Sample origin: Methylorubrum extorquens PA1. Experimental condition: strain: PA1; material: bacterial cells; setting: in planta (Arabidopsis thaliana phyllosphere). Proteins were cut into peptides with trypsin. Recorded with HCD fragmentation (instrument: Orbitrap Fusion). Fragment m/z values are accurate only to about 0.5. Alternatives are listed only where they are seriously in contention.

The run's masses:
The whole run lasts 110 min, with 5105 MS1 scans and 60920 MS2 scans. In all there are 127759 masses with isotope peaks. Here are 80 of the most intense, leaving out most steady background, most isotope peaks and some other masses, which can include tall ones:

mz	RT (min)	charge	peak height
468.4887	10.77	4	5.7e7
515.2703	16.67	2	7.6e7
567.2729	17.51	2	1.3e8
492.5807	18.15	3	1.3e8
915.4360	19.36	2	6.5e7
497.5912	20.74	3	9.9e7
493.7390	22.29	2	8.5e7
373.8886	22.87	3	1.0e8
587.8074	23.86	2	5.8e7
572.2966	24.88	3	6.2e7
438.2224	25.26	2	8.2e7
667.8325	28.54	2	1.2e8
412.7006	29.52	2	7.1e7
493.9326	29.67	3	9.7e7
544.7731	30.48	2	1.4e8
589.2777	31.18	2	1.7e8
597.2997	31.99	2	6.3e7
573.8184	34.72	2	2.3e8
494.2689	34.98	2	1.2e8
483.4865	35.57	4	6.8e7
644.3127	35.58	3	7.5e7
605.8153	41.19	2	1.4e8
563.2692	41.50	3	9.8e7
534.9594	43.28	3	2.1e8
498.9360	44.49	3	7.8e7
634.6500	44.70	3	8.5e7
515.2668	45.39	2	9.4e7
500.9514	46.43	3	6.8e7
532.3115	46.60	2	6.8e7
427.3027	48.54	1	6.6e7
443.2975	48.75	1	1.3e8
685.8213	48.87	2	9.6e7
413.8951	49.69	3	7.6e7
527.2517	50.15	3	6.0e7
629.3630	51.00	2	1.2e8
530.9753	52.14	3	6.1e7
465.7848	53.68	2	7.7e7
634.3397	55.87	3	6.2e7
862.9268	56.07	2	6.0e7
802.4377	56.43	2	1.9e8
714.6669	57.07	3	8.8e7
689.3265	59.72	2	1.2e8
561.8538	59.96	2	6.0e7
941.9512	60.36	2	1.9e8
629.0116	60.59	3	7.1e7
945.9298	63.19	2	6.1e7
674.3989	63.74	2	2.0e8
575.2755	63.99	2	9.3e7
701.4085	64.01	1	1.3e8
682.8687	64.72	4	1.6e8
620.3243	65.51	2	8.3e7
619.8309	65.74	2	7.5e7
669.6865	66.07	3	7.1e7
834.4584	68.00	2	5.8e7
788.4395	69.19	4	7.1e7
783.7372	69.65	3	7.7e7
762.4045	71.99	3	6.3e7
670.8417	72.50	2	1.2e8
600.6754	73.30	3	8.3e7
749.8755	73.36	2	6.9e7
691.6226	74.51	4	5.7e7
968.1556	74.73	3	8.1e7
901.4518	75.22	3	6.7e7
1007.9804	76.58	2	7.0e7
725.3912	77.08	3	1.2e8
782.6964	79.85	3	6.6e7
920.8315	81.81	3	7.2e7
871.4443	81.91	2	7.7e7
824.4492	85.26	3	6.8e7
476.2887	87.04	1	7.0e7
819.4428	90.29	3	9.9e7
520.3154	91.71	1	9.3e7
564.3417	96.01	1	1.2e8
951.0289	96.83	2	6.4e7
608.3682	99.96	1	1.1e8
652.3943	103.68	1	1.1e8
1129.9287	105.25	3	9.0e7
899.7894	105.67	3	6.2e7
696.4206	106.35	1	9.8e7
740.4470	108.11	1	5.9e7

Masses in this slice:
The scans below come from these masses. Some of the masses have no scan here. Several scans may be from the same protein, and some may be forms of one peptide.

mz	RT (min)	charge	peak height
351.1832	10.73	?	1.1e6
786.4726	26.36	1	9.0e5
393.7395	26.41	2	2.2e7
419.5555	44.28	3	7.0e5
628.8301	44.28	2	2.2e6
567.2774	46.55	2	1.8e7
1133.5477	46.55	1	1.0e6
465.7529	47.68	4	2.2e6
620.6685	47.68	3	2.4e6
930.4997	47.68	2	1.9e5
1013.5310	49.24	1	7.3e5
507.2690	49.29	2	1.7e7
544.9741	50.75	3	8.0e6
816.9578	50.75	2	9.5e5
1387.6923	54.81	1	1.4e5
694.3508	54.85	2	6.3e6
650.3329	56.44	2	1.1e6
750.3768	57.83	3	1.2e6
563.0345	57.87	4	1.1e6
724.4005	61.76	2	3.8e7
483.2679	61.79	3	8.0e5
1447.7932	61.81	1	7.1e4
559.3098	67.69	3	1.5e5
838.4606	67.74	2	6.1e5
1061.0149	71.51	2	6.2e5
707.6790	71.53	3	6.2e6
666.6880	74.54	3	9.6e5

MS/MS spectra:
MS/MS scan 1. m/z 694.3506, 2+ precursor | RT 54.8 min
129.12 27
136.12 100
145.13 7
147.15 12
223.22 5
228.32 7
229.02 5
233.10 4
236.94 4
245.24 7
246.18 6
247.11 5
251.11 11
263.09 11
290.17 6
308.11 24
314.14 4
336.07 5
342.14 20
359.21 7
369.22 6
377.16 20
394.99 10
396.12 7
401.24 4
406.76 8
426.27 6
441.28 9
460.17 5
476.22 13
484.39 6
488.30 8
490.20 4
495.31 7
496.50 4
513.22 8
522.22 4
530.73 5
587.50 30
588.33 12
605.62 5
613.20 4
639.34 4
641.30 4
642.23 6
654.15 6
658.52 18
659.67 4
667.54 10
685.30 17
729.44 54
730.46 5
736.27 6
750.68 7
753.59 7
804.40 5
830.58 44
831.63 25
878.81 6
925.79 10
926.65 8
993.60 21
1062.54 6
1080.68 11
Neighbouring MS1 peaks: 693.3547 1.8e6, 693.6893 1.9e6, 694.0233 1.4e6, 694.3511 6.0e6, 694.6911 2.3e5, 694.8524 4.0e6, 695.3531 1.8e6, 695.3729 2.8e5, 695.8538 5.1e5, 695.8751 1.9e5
Identified fragments:
| m/z | ion |
|---|---|
| 147.15 | y1 +K |
| 359.21 | y3 +IV |
| 490.20 | y4 +M |
| 587.50 | y5 +P |
| 658.52 | y6 +A |
| 729.44 | y7 +A |
| 830.58 | y8 +T |
| 993.60 | y9 +Y |
| 1080.68 | y10 +S |
| 145.13 | b2 +SG |
| 308.11 | b3 +Y |
| 394.99 | b4 +S |
| 129.12 | y1-H2O |
| 228.32 | y2-H2O |
| 342.14 | y3-NH3 |
| 1062.54 | y10-H2O |
| 290.17 | b3-H2O |
| 377.16 | b4-H2O |
| 685.30 | precursor-H2O^2 |
| 136.12 | imm Y |
| 588.33 | y5 M+1 |
| 659.67 | y6 M+1 |
| 831.63 | y8 M+1 |
Suggested sequence: SGYSYTAAPMIVK
Probability: 0.99
Source protein: Dehydrogenase (BK022_18175, A0A1S1P2Q2, Methylorubrum extorquens)

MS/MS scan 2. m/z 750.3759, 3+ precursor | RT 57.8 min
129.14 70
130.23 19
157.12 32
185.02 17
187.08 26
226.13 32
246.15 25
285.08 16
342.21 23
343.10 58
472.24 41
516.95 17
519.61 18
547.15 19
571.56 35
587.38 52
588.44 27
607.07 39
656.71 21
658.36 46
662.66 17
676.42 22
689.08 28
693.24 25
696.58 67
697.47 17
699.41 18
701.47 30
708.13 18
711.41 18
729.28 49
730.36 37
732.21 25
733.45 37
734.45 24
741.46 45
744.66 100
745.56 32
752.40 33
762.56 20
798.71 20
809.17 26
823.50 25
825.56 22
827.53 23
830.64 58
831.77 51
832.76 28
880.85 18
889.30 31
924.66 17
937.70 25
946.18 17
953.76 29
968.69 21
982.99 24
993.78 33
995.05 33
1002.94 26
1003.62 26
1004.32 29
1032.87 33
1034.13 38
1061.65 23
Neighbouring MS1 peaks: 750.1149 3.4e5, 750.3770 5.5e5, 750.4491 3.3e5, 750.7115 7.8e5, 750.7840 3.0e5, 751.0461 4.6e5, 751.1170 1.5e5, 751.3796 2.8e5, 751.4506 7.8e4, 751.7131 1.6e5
Relative to scan 1, this peptide measures about 861.42 Da heavier. Recurring here: that scan's y6, y7 and y8.
Identified fragments:
| m/z | ion |
|---|---|
| 246.15 | y2 +VK |
| 658.36 | y6 |
| 729.28 | y7 +A |
| 830.64 | y8 +T |
| 889.30 | y16^2 |
| 1003.62 | y18^2 +ID |
| 472.24 | b4 |
| 946.18 | b17^2 |
| 129.14 | y1-H2O |
| 342.21 | y3-NH3 |
| 711.41 | y7-H2O |
| 226.13 | b2-H2O |
| 701.47 | b12-H2O^2 |
| 587.38 | y5 or b5 |
| 993.78 | y9 or b18-H2O^2 |
| 744.66 | precursor-H2O^3 |
Suggested sequence: KDIDDFKSGYSYTAAPMIVK
Probability: 0.99
Source protein: Dehydrogenase (BK022_18175, A0A1S1P2Q2, Methylorubrum extorquens)

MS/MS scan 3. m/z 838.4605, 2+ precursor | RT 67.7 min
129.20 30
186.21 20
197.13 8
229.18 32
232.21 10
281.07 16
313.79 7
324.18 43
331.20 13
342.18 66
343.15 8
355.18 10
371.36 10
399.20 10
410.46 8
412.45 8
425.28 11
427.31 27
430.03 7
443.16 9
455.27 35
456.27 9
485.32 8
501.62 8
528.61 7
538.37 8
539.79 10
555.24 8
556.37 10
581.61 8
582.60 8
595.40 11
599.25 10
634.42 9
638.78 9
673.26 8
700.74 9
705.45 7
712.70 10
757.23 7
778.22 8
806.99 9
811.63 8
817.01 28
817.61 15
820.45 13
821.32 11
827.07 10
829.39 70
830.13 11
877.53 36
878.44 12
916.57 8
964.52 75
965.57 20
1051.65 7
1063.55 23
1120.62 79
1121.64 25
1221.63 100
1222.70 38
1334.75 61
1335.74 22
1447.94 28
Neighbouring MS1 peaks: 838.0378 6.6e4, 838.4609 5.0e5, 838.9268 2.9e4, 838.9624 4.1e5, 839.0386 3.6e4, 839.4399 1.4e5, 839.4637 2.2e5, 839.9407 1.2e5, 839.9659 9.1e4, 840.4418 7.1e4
Identified fragments:
| m/z | ion |
|---|---|
| 232.21 | y2 +GR |
| 331.20 | y3 +V |
| 634.42 | y6 +FGV |
| 820.45 | y8 +GE |
| 877.53 | y9 +G |
| 964.52 | y10 +S |
| 1063.55 | y11 +V |
| 1120.62 | y12 +G |
| 1221.63 | y13 +T |
| 1334.75 | y14 +I |
| 1447.94 | y15 +I |
| 229.18 | b2 +[+43.0058]-GK |
| 342.18 | b3 +I |
| 455.27 | b4 +I |
| 556.37 | b5 +T |
| 324.18 | b3-H2O |
| 538.37 | b5-H2O |
| 595.40 | b6-H2O |
| 427.31 | a4 |
| 829.39 | precursor-H2O^2 |
| 456.27 | b4 M+1 |
| 878.44 | y9 M+1 |
| 965.57 | y10 M+1 |
| 1121.64 | y12 M+1 |
| 1222.70 | y13 M+1 |
| 1335.74 | y14 M+1 |
Suggested sequence: [+43.0058]-GKIITGVSGGEFGVVGR
Probability: 0.85
Source protein: Dehydrogenase (BK022_18175, A0A1S1P2Q2, Methylorubrum extorquens)

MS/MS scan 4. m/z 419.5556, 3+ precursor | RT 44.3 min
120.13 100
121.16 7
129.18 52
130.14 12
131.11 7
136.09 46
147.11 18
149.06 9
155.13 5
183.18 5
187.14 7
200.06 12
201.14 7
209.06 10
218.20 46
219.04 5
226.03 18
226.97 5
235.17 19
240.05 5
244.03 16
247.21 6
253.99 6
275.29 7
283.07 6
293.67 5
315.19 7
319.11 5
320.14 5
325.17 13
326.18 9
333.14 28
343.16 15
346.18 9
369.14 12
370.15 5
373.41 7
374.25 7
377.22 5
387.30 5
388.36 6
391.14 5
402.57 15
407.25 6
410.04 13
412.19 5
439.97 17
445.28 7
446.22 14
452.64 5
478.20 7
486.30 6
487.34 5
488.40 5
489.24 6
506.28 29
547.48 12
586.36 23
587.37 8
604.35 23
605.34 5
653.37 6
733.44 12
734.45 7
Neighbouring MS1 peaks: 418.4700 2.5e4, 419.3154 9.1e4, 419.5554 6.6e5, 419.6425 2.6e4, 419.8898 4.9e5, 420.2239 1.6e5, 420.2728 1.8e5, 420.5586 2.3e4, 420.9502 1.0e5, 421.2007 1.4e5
Identified fragments:
| m/z | ion |
|---|---|
| 147.11 | y1 +K |
| 218.20 | y2 +A |
| 333.14 | y3 +D |
| 446.22 | y4 +L |
| 604.35 | y6 +GT |
| 244.03 | b2 +DK |
| 343.16 | b3 +V |
| 506.28 | b4 +Y |
| 653.37 | b5 +F |
| 129.18 | y1-H2O |
| 200.06 | y2-H2O |
| 586.36 | y6-H2O |
| 226.03 | b2-H2O |
| 325.17 | b3-H2O |
| 489.24 | b4-NH3 |
| 120.13 | imm F |
| 136.09 | imm Y |
| 587.37 | y6-H2O M+1 |
| 605.34 | y6 M+1 |
Suggested sequence: DKVYFGTLDAK
Probability: 0.99
Source protein: Dehydrogenase (BK022_18175, A0A1S1P2Q2, Methylorubrum extorquens)

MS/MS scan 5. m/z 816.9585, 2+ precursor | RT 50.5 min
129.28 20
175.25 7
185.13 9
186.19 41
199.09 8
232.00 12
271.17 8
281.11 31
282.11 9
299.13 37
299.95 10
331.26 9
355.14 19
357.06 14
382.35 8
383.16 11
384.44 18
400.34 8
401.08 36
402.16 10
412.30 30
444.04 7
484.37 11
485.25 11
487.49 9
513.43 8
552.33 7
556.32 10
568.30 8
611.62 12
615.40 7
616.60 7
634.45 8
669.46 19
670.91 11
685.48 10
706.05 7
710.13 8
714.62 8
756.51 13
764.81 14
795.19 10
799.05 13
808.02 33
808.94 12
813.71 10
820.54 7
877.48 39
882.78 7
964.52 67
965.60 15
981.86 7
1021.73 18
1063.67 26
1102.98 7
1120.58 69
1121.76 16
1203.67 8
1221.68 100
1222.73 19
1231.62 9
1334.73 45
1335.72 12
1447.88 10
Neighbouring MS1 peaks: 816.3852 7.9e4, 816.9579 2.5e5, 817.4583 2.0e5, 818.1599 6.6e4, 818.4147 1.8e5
Compared with scan 3, the neutral mass is about 43.00 Da lighter. The peaks in common include that scan's y8, y9, y10, y11, y12, y13, y14 and y15. Shifted by that mass: that scan's b2 to 186.19, b3 to 299.13, b4 to 412.30, b5 to 513.43.
Identified fragments:
| m/z | ion |
|---|---|
| 175.25 | y1 +R |
| 331.26 | y3 +VG |
| 487.49 | y5 +GV |
| 634.45 | y6 +F |
| 820.54 | y8 +GE |
| 877.48 | y9 +G |
| 964.52 | y10 +S |
| 1063.67 | y11 +V |
| 1120.58 | y12 +G |
| 1221.68 | y13 +T |
| 611.62 | y13^2 |
| 1334.73 | y14 +I |
| 1447.88 | y15 +I |
| 186.19 | b2 +GK |
| 299.13 | b3 +I |
| 412.30 | b4 +I |
| 513.43 | b5 +T |
| 669.46 | b7 +GV |
| 756.51 | b8 +S |
| 281.11 | b3-H2O |
| 552.33 | b6-H2O |
| 271.17 | a3 |
| 808.02 | precursor-H2O^2 |
| 965.60 | y10 M+1 |
| 1121.76 | y12 M+1 |
| 1222.73 | y13 M+1 |
| 1335.72 | y14 M+1 |
Suggested sequence: GKIITGVSGGEFGVVGR
Probability: 0.99
Source protein: Dehydrogenase (BK022_18175, A0A1S1P2Q2, Methylorubrum extorquens)

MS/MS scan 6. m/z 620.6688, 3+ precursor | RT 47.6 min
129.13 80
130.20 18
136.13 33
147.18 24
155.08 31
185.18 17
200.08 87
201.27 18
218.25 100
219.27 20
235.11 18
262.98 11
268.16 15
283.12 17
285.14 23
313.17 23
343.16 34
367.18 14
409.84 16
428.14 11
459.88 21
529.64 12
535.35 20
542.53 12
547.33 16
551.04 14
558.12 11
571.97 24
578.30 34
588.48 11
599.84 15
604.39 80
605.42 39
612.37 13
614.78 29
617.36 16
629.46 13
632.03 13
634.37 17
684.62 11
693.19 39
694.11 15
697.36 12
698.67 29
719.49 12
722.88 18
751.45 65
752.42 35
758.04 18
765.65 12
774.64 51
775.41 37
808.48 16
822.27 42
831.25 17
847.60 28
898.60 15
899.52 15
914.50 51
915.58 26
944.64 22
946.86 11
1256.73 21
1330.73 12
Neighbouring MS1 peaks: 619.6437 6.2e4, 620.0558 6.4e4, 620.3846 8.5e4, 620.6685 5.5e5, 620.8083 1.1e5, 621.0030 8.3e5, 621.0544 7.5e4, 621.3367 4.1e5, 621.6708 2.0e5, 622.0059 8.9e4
Relative to scan 4, the neutral mass is about 603.34 Da heavier. The peaks in common include scan 4's y1 and y2. Moved by the same mass: scan 4's b2 to 847.60 (b8 here).
Identified fragments:
| m/z | ion |
|---|---|
| 147.18 | y1 +K |
| 218.25 | y2 +A |
| 547.33 | y5 +TLD |
| 751.45 | y7 +FG |
| 914.50 | y8 +Y |
| 693.19 | y12^2 |
| 774.64 | y13^2 +Y |
| 831.25 | y14^2 +L |
| 578.30 | y15^3 +A |
| 129.13 | b2 +GA |
| 200.08 | b3 +A |
| 313.17 | b4 +L |
| 719.49 | b7 +YKD |
| 847.60 | b8 +K |
| 822.27 | b15^2 |
| 765.65 | y13-H2O^2 |
| 604.39 | y6 or b6 |
| 1256.73 | y11 or b11 |
| 614.78 | precursor-H2O^3 |
| 136.13 | imm Y |
| 752.42 | y7 M+1 |
| 915.58 | y8 M+1 |
Suggested sequence: GAALYKDKVYFGTLDAK
Probability: 0.99
Source protein: Dehydrogenase (BK022_18175, A0A1S1P2Q2, Methylorubrum extorquens)

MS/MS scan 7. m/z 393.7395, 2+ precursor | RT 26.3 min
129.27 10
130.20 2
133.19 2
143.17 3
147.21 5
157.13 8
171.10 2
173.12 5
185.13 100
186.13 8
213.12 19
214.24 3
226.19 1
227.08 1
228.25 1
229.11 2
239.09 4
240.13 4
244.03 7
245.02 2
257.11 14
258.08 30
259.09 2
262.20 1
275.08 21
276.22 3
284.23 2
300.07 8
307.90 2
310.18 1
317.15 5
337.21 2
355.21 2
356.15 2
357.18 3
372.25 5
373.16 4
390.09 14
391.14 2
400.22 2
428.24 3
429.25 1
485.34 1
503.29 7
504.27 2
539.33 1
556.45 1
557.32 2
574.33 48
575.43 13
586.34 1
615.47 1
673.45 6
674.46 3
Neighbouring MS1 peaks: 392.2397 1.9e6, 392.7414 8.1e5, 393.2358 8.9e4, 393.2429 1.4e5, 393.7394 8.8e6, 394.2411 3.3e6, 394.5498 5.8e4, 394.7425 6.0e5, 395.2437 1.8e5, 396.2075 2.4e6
Identified fragments:
| m/z | ion |
|---|---|
| 147.21 | y1 +K |
| 275.08 | y2 +Q |
| 390.09 | y3 +D |
| 503.29 | y4 +L |
| 574.33 | y5 +A |
| 673.45 | y6 +V |
| 213.12 | b2 +LV |
| 284.23 | b3 +A |
| 257.11 | y2-H2O |
| 258.08 | y2-NH3 |
| 372.25 | y3-H2O |
| 557.32 | y5-NH3 |
| 185.13 | a2 |
| 129.27 | y1-H2O or y2-H2O^2 |
| 391.14 | y3 M+1 |
| 504.27 | y4 M+1 |
| 575.43 | y5 M+1 |
| 674.46 | y6 M+1 |
Suggested sequence: LVALDQK
Probability: 0.98
Source protein: Dehydrogenase (BK022_18175, A0A1S1P2Q2, Methylorubrum extorquens)

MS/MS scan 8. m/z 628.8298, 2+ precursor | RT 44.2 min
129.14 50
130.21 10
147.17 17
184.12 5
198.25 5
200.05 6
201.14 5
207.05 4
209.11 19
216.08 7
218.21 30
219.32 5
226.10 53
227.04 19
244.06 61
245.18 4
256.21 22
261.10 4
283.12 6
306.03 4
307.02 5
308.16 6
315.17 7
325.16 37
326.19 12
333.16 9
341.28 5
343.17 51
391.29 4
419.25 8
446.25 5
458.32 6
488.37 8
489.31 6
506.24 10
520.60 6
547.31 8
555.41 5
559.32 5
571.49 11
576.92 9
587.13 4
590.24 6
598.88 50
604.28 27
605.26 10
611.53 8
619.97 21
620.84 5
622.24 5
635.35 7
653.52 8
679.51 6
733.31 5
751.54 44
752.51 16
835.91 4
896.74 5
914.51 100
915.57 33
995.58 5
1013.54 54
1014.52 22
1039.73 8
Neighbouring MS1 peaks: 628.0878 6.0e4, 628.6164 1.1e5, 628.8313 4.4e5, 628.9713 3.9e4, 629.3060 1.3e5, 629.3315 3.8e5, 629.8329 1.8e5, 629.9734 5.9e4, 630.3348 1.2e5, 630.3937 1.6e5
Same neutral mass as scan 4, in a different charge state and at about the same time. The peaks in common include scan 4's b3, b4, b5, y1, y2, y3, y4 and y6.
Identified fragments:
| m/z | ion |
|---|---|
| 147.17 | y1 +K |
| 218.21 | y2 +A |
| 333.16 | y3 +D |
| 446.25 | y4 +L |
| 547.31 | y5 +T |
| 604.28 | y6 +G |
| 751.54 | y7 +F |
| 914.51 | y8 +Y |
| 1013.54 | y9 +V |
| 571.49 | y10^2 +K |
| 244.06 | b2 +DK |
| 343.17 | b3 +V |
| 506.24 | b4 +Y |
| 653.52 | b5 +F |
| 129.14 | y1-H2O |
| 200.05 | y2-H2O |
| 733.31 | y7-H2O |
| 995.58 | y9-H2O |
| 226.10 | b2-H2O |
| 325.16 | b3-H2O |
| 488.37 | b4-H2O |
| 635.35 | b5-H2O |
| 216.08 | a2 |
| 619.97 | precursor-H2O^2 |
| 605.26 | y6 M+1 |
| 752.51 | y7 M+1 |
| 915.57 | y8 M+1 |
| 1014.52 | y9 M+1 |
Suggested sequence: DKVYFGTLDAK
Probability: 0.99
Source protein: Dehydrogenase (BK022_18175, A0A1S1P2Q2, Methylorubrum extorquens)

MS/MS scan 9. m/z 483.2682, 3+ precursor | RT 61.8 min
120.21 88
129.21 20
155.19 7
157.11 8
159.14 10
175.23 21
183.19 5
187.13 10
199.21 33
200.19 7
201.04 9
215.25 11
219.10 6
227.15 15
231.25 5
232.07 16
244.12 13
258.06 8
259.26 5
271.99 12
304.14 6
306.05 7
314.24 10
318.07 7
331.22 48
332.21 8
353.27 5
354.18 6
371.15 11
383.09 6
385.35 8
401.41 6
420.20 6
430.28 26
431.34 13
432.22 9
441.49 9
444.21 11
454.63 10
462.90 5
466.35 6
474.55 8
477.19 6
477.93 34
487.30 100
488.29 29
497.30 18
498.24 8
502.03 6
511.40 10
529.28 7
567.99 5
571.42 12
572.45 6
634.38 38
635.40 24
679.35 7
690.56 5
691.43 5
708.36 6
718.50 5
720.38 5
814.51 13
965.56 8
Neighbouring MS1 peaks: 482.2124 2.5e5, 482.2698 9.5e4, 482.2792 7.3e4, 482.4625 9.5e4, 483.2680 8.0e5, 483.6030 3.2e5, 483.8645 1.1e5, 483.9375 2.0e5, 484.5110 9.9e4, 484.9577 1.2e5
Against scan 5, this peptide measures about 185.12 Da lighter. The peaks in common include scan 5's y1, y3, y5 and y6. Moved by the same mass: that scan's b4 to 227.15 (b2 here), b8 to 571.42 (b6 here).
Identified fragments:
| m/z | ion |
|---|---|
| 175.23 | y1 +R |
| 232.07 | y2 +G |
| 331.22 | y3 +V |
| 430.28 | y4 +V |
| 487.30 | y5 +G |
| 244.12 | y5^2 |
| 634.38 | y6 +F |
| 227.15 | b2 +II |
| 385.35 | b4 +TG |
| 571.42 | b6 +VS |
| 814.51 | b9 +GGE |
| 157.11 | y1-H2O |
| 466.35 | b5-H2O |
| 199.21 | a2 |
| 120.21 | imm F |
| 488.29 | y5 M+1 |
Suggested sequence: IITGVSGGEFGVVGR
Probability: 0.99
Source protein: Dehydrogenase (BK022_18175, A0A1S1P2Q2, Methylorubrum extorquens)

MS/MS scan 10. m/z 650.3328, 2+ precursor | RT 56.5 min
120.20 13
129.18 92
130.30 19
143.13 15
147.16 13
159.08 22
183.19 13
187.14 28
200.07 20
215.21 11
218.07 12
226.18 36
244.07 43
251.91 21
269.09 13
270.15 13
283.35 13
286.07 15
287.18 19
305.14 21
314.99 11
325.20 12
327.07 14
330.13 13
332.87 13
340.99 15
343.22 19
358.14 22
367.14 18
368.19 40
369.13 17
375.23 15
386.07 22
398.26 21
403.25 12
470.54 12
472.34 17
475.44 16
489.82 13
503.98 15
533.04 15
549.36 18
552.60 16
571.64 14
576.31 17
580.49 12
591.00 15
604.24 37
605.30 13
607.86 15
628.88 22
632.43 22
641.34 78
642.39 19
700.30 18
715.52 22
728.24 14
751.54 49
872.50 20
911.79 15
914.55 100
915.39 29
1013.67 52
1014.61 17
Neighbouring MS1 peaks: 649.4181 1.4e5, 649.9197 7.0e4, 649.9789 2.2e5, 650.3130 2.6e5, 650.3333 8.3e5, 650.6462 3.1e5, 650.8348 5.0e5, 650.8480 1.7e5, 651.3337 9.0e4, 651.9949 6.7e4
Against scan 8, the neutral mass is about 43.01 Da heavier. Recurring here: that scan's y1, y2, y6, y7, y8, y9 and y10^2. Shifted by that mass: that scan's b2 to 287.18, b3 to 386.07, b4 to 549.36.
Identified fragments:
| m/z | ion |
|---|---|
| 147.16 | y1 +K |
| 218.07 | y2 +A |
| 604.24 | y6 |
| 751.54 | y7 +F |
| 914.55 | y8 +Y |
| 1013.67 | y9 +V |
| 571.64 | y10^2 +K |
| 159.08 | b1 +[+43.0058]-D |
| 287.18 | b2 +K |
| 386.07 | b3 +V |
| 549.36 | b4 +Y |
| 129.18 | y1-H2O |
| 269.09 | b2-H2O |
| 368.19 | b3-H2O |
| 358.14 | a3 |
| 641.34 | precursor-H2O^2 |
| 120.20 | imm F |
| 605.30 | y6 M+1 |
| 915.39 | y8 M+1 |
| 1014.61 | y9 M+1 |
Suggested sequence: [+43.0058]-DKVYFGTLDAK
Probability: 0.85
Source protein: Dehydrogenase (BK022_18175, A0A1S1P2Q2, Methylorubrum extorquens)

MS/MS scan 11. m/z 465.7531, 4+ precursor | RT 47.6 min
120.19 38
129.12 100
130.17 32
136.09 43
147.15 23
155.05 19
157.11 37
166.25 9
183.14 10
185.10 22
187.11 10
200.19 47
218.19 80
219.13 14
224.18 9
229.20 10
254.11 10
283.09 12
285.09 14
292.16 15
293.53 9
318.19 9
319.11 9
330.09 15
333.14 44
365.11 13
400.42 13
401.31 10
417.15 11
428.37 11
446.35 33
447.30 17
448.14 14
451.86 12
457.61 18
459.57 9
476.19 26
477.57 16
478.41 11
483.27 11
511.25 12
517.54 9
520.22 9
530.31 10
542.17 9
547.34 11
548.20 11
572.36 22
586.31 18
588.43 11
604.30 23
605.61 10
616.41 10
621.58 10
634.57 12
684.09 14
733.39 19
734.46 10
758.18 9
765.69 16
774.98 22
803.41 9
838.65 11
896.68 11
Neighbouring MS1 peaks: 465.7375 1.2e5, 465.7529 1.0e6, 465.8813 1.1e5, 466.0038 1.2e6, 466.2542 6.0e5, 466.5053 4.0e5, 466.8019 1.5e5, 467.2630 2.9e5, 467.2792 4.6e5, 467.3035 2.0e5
The same neutral mass as scan 6, in a different charge state and at about the same time. Recurring here: that scan's b2, b3, y1, y2 and y5.
Identified fragments:
| m/z | ion |
|---|---|
| 147.15 | y1 +K |
| 218.19 | y2 +A |
| 333.14 | y3 +D |
| 446.35 | y4 +L |
| 547.34 | y5 +T |
| 129.12 | b2 +GA |
| 200.19 | b3 +A |
| 157.11 | b4^2 +L |
| 476.19 | b5 +Y |
| 530.31 | y5-NH3 |
| 733.39 | y7-H2O |
| 586.31 | y6-H2O or b6-H2O |
| 604.30 | y6 or b6 |
| 120.19 | imm F |
| 136.09 | imm Y |
| 734.46 | y7-H2O M+1 |
Suggested sequence: GAALYKDKVYFGTLDAK
Probability: 0.99
Source protein: Dehydrogenase (BK022_18175, A0A1S1P2Q2, Methylorubrum extorquens)

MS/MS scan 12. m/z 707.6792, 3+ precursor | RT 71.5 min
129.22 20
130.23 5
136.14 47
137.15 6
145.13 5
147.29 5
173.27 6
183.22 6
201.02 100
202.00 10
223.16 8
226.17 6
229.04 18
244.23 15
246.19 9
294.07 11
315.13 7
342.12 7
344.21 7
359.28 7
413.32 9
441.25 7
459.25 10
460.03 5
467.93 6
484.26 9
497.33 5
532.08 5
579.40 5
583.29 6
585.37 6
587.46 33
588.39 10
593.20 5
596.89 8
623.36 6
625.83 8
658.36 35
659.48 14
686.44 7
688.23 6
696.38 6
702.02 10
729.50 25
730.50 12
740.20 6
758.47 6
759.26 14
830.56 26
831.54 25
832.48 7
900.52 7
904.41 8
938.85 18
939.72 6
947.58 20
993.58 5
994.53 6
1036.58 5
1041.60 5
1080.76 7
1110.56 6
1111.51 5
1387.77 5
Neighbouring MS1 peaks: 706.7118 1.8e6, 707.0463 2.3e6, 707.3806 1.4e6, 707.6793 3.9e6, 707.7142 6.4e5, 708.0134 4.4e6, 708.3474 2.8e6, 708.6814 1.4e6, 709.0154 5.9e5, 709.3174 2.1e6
Relative to scan 2, this peptide measures about 128.09 Da lighter. Shared peaks include that scan's y2, y6, y7 and y8. Shifted by that mass: that scan's b4 to 344.21 (b3 here).
Identified fragments:
| m/z | ion |
|---|---|
| 147.29 | y1 +K |
| 246.19 | y2 +V |
| 359.28 | y3 +I |
| 587.46 | y5 +PM |
| 658.36 | y6 +A |
| 729.50 | y7 +A |
| 830.56 | y8 +T |
| 993.58 | y9 +Y |
| 497.33 | y9^2 |
| 1080.76 | y10 +S |
| 1387.77 | y13 +SGY |
| 758.47 | y14^2 +K |
| 229.04 | b2 +DI |
| 344.21 | b3 +D |
| 459.25 | b4 +D |
| 1041.60 | b9 |
| 129.22 | y1-H2O |
| 994.53 | y18-H2O^2 |
| 441.25 | b4-H2O |
| 1110.56 | b10-H2O |
| 201.02 | a2 |
| 759.26 | b14-H2O^2 or b14-NH3^2 |
| 938.85 | b17^2 or y17-NH3^2 |
| 702.02 | precursor-H2O^3 |
| 136.14 | imm Y |
| 588.39 | y5 M+1 |
| 659.48 | y6 M+1 |
| 730.50 | y7 M+1 |
Suggested sequence: DIDDFKSGYSYTAAPMIVK
Probability: 0.99
Source protein: Dehydrogenase (BK022_18175, A0A1S1P2Q2, Methylorubrum extorquens)

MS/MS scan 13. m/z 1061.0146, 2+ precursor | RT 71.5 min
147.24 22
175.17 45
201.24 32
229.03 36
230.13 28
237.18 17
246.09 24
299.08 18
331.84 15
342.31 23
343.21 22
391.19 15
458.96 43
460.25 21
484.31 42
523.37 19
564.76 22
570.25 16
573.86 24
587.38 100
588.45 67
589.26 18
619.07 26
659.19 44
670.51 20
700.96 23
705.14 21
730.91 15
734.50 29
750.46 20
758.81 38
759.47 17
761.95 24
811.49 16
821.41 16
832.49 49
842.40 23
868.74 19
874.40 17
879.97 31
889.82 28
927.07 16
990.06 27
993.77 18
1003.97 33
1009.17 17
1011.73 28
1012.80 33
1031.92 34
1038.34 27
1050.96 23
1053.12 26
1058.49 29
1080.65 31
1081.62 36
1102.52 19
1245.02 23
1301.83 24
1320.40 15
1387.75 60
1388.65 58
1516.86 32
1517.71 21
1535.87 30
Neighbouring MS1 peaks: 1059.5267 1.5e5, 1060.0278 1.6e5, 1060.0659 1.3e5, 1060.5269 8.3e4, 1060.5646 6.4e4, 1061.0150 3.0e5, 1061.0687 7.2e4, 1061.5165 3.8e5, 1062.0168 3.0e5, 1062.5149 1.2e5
Same neutral mass as scan 12, at another charge and at about the same time. Shared peaks include scan 12's b4, y1, y2, y5, y9, y10, y13 and y14^2.
Identified fragments:
| m/z | ion |
|---|---|
| 147.24 | y1 +K |
| 246.09 | y2 +V |
| 587.38 | y5 +PMI |
| 993.77 | y9 |
| 1080.65 | y10 +S |
| 1387.75 | y13 +SGY |
| 758.81 | y14^2 +K |
| 889.82 | y16^2 +DF |
| 1003.97 | y18^2 +ID |
| 229.03 | b2 +DI |
| 458.96 | b4 +DD |
| 734.50 | b6 +FK |
| 821.41 | b7 +S |
| 564.76 | b10^2 +GYS |
| 342.31 | y3-NH3 |
| 201.24 | a2 |
| 1388.65 | y13 M+1 |
Suggested sequence: DIDDFKSGYSYTAAPMIVK
Probability: 0.99
Source protein: Dehydrogenase (BK022_18175, A0A1S1P2Q2, Methylorubrum extorquens)

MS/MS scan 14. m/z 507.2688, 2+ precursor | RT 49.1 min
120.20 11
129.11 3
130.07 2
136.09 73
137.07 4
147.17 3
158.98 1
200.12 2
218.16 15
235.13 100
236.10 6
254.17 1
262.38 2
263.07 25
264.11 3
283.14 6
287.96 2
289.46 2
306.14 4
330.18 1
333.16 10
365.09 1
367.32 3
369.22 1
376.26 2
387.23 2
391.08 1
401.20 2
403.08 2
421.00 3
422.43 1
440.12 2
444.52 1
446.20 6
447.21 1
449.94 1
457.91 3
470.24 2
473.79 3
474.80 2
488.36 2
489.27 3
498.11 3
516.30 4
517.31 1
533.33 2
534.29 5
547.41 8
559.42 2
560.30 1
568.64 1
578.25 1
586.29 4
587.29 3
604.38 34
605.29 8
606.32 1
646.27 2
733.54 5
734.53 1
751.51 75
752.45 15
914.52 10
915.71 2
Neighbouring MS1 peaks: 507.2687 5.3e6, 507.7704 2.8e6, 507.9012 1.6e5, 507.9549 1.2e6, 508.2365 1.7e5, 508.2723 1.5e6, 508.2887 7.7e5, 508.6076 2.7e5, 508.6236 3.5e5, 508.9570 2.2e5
Against scan 4, this peptide measures about 243.12 Da lighter. Shared peaks include that scan's y1, y2, y3, y4 and y6. Moved by the same mass: scan 4's b4 to 263.07 (b2 here).
Identified fragments:
| m/z | ion |
|---|---|
| 147.17 | y1 +K |
| 218.16 | y2 +A |
| 333.16 | y3 +D |
| 446.20 | y4 +L |
| 547.41 | y5 +T |
| 604.38 | y6 +G |
| 751.51 | y7 +F |
| 914.52 | y8 +Y |
| 457.91 | y8^2 |
| 263.07 | b2 +VY |
| 129.11 | y1-H2O |
| 200.12 | y2-H2O |
| 586.29 | y6-H2O |
| 733.54 | y7-H2O |
| 235.13 | a2 |
| 120.20 | imm F |
| 136.09 | imm Y |
| 447.21 | y4 M+1 |
| 605.29 | y6 M+1 |
| 734.53 | y7-H2O M+1 |
| 752.45 | y7 M+1 |
| 915.71 | y8 M+1 |
Suggested sequence: VYFGTLDAK
Probability: 0.99
Source protein: Dehydrogenase (BK022_18175, A0A1S1P2Q2, Methylorubrum extorquens)

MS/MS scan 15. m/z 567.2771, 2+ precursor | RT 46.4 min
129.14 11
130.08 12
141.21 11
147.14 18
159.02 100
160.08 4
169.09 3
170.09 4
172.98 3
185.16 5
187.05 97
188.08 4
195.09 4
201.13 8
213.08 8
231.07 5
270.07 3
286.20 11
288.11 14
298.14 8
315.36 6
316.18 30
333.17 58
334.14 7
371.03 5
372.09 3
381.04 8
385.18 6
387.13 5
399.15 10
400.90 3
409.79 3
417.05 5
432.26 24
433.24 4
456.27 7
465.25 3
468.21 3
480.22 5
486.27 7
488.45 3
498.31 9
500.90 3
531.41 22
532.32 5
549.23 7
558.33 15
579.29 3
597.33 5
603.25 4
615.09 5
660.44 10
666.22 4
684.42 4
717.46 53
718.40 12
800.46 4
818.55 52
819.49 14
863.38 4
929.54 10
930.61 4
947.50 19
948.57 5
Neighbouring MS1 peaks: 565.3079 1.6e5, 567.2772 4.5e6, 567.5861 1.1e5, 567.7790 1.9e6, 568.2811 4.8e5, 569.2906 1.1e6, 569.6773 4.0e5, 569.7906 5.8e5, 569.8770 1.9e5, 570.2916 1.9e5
Identified fragments:
| m/z | ion |
|---|---|
| 147.14 | y1 +K |
| 333.17 | y2 +W |
| 432.26 | y3 +V |
| 531.41 | y4 +V |
| 660.44 | y5 +E |
| 717.46 | y6 +G |
| 818.55 | y7 +T |
| 409.79 | y7^2 |
| 947.50 | y8 +E |
| 187.05 | b2 +DA |
| 316.18 | b3 +E |
| 603.25 | b6 +TGE |
| 129.14 | y1-H2O |
| 130.08 | y1-NH3 |
| 800.46 | y7-H2O |
| 929.54 | y8-H2O |
| 169.09 | b2-H2O |
| 298.14 | b3-H2O |
| 399.15 | b4-H2O |
| 456.27 | b5-H2O |
| 684.42 | b7-H2O |
| 288.11 | a3 |
| 558.33 | precursor-H2O^2 |
| 433.24 | y3 M+1 |
| 532.32 | y4 M+1 |
| 718.40 | y6 M+1 |
| 819.49 | y7 M+1 |
| 930.61 | y8-H2O M+1 |
| 948.57 | y8 M+1 |
Suggested sequence: DAETGEVVWK
Probability: 0.99
Source protein: Dehydrogenase (BK022_18175, A0A1S1P2Q2, Methylorubrum extorquens)

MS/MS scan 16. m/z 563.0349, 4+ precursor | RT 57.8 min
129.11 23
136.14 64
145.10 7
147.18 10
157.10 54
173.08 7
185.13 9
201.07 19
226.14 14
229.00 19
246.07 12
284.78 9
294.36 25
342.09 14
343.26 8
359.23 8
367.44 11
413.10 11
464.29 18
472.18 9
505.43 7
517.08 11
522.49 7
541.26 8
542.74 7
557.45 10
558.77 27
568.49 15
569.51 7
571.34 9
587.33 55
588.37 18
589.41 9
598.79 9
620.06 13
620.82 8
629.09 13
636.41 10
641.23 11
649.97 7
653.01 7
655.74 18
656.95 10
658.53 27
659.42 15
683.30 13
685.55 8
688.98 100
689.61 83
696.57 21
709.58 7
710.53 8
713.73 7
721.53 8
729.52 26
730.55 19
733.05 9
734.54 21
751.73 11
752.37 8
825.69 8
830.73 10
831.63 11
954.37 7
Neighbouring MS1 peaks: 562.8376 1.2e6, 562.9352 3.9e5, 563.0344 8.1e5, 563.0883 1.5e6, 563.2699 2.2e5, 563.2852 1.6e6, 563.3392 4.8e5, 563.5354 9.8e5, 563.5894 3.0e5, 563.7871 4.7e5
The same neutral mass as scan 2, at another charge and at about the same time. The peaks in common include that scan's b4, y6, y7 and y8.
Identified fragments:
| m/z | ion |
|---|---|
| 147.18 | y1 +K |
| 359.23 | y3 +IV |
| 658.53 | y6 +APM |
| 729.52 | y7 +A |
| 830.73 | y8 +T |
| 541.26 | y10^2 +SY |
| 472.18 | b4 |
| 734.54 | b6 +DF |
| 629.09 | b11^2 |
| 710.53 | b12^2 +Y |
| 129.11 | y1-H2O |
| 226.14 | b2-H2O |
| 620.06 | b11-H2O^2 |
| 246.07 | y2 or y4^2 |
| 294.36 | b5^2 or y5^2 |
| 587.33 | y5 or b5 |
| 558.77 | precursor-H2O^4 |
| 136.14 | imm Y |
| 659.42 | y6 M+1 |
Suggested sequence: KDIDDFKSGYSYTAAPMIVK
Probability: 0.99
Source protein: Dehydrogenase (BK022_18175, A0A1S1P2Q2, Methylorubrum extorquens)

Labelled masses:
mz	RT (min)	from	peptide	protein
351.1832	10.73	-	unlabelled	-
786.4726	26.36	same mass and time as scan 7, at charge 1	LVALDQK	Dehydrogenase (A0A1S1P2Q2)
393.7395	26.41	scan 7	LVALDQK	Dehydrogenase (A0A1S1P2Q2)
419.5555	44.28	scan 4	DKVYFGTLDAK	Dehydrogenase (A0A1S1P2Q2)
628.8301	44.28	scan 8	DKVYFGTLDAK	Dehydrogenase (A0A1S1P2Q2)
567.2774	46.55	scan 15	DAETGEVVWK	Dehydrogenase (A0A1S1P2Q2)
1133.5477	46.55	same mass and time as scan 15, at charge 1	DAETGEVVWK	Dehydrogenase (A0A1S1P2Q2)
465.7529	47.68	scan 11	GAALYKDKVYFGTLDAK	Dehydrogenase (A0A1S1P2Q2)
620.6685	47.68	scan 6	GAALYKDKVYFGTLDAK	Dehydrogenase (A0A1S1P2Q2)
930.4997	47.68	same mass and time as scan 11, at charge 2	GAALYKDKVYFGTLDAK	Dehydrogenase (A0A1S1P2Q2)
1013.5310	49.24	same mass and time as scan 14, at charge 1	VYFGTLDAK	Dehydrogenase (A0A1S1P2Q2)
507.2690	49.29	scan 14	VYFGTLDAK	Dehydrogenase (A0A1S1P2Q2)
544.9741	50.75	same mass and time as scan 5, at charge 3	GKIITGVSGGEFGVVGR	Dehydrogenase (A0A1S1P2Q2)
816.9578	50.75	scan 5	GKIITGVSGGEFGVVGR	Dehydrogenase (A0A1S1P2Q2)
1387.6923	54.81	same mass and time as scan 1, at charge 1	SGYSYTAAPMIVK	Dehydrogenase (A0A1S1P2Q2)
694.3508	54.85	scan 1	SGYSYTAAPMIVK	Dehydrogenase (A0A1S1P2Q2)
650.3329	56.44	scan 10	[+43.0058]-DKVYFGTLDAK	Dehydrogenase (A0A1S1P2Q2)
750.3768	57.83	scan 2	KDIDDFKSGYSYTAAPMIVK	Dehydrogenase (A0A1S1P2Q2)
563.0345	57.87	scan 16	KDIDDFKSGYSYTAAPMIVK	Dehydrogenase (A0A1S1P2Q2)
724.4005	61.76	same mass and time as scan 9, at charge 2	IITGVSGGEFGVVGR	Dehydrogenase (A0A1S1P2Q2)
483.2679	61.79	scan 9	IITGVSGGEFGVVGR	Dehydrogenase (A0A1S1P2Q2)
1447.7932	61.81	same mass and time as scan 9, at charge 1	IITGVSGGEFGVVGR	Dehydrogenase (A0A1S1P2Q2)
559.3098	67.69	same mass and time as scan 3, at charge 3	[+43.0058]-GKIITGVSGGEFGVVGR	Dehydrogenase (A0A1S1P2Q2)
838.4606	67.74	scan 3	[+43.0058]-GKIITGVSGGEFGVVGR	Dehydrogenase (A0A1S1P2Q2)
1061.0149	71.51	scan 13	DIDDFKSGYSYTAAPMIVK	Dehydrogenase (A0A1S1P2Q2)
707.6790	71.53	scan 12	DIDDFKSGYSYTAAPMIVK	Dehydrogenase (A0A1S1P2Q2)
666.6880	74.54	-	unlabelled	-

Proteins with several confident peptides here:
- Scans 1, 2, 3, 4, 5, 6, 7, 8, 9, 10, 11, 12, 13, 14, 15 and 16: 10 peptides of Dehydrogenase (BK022_18175, A0A1S1P2Q2, Methylorubrum extorquens). These scans cover residues 137-160, 168-204 and 209-218 of its 587 residues.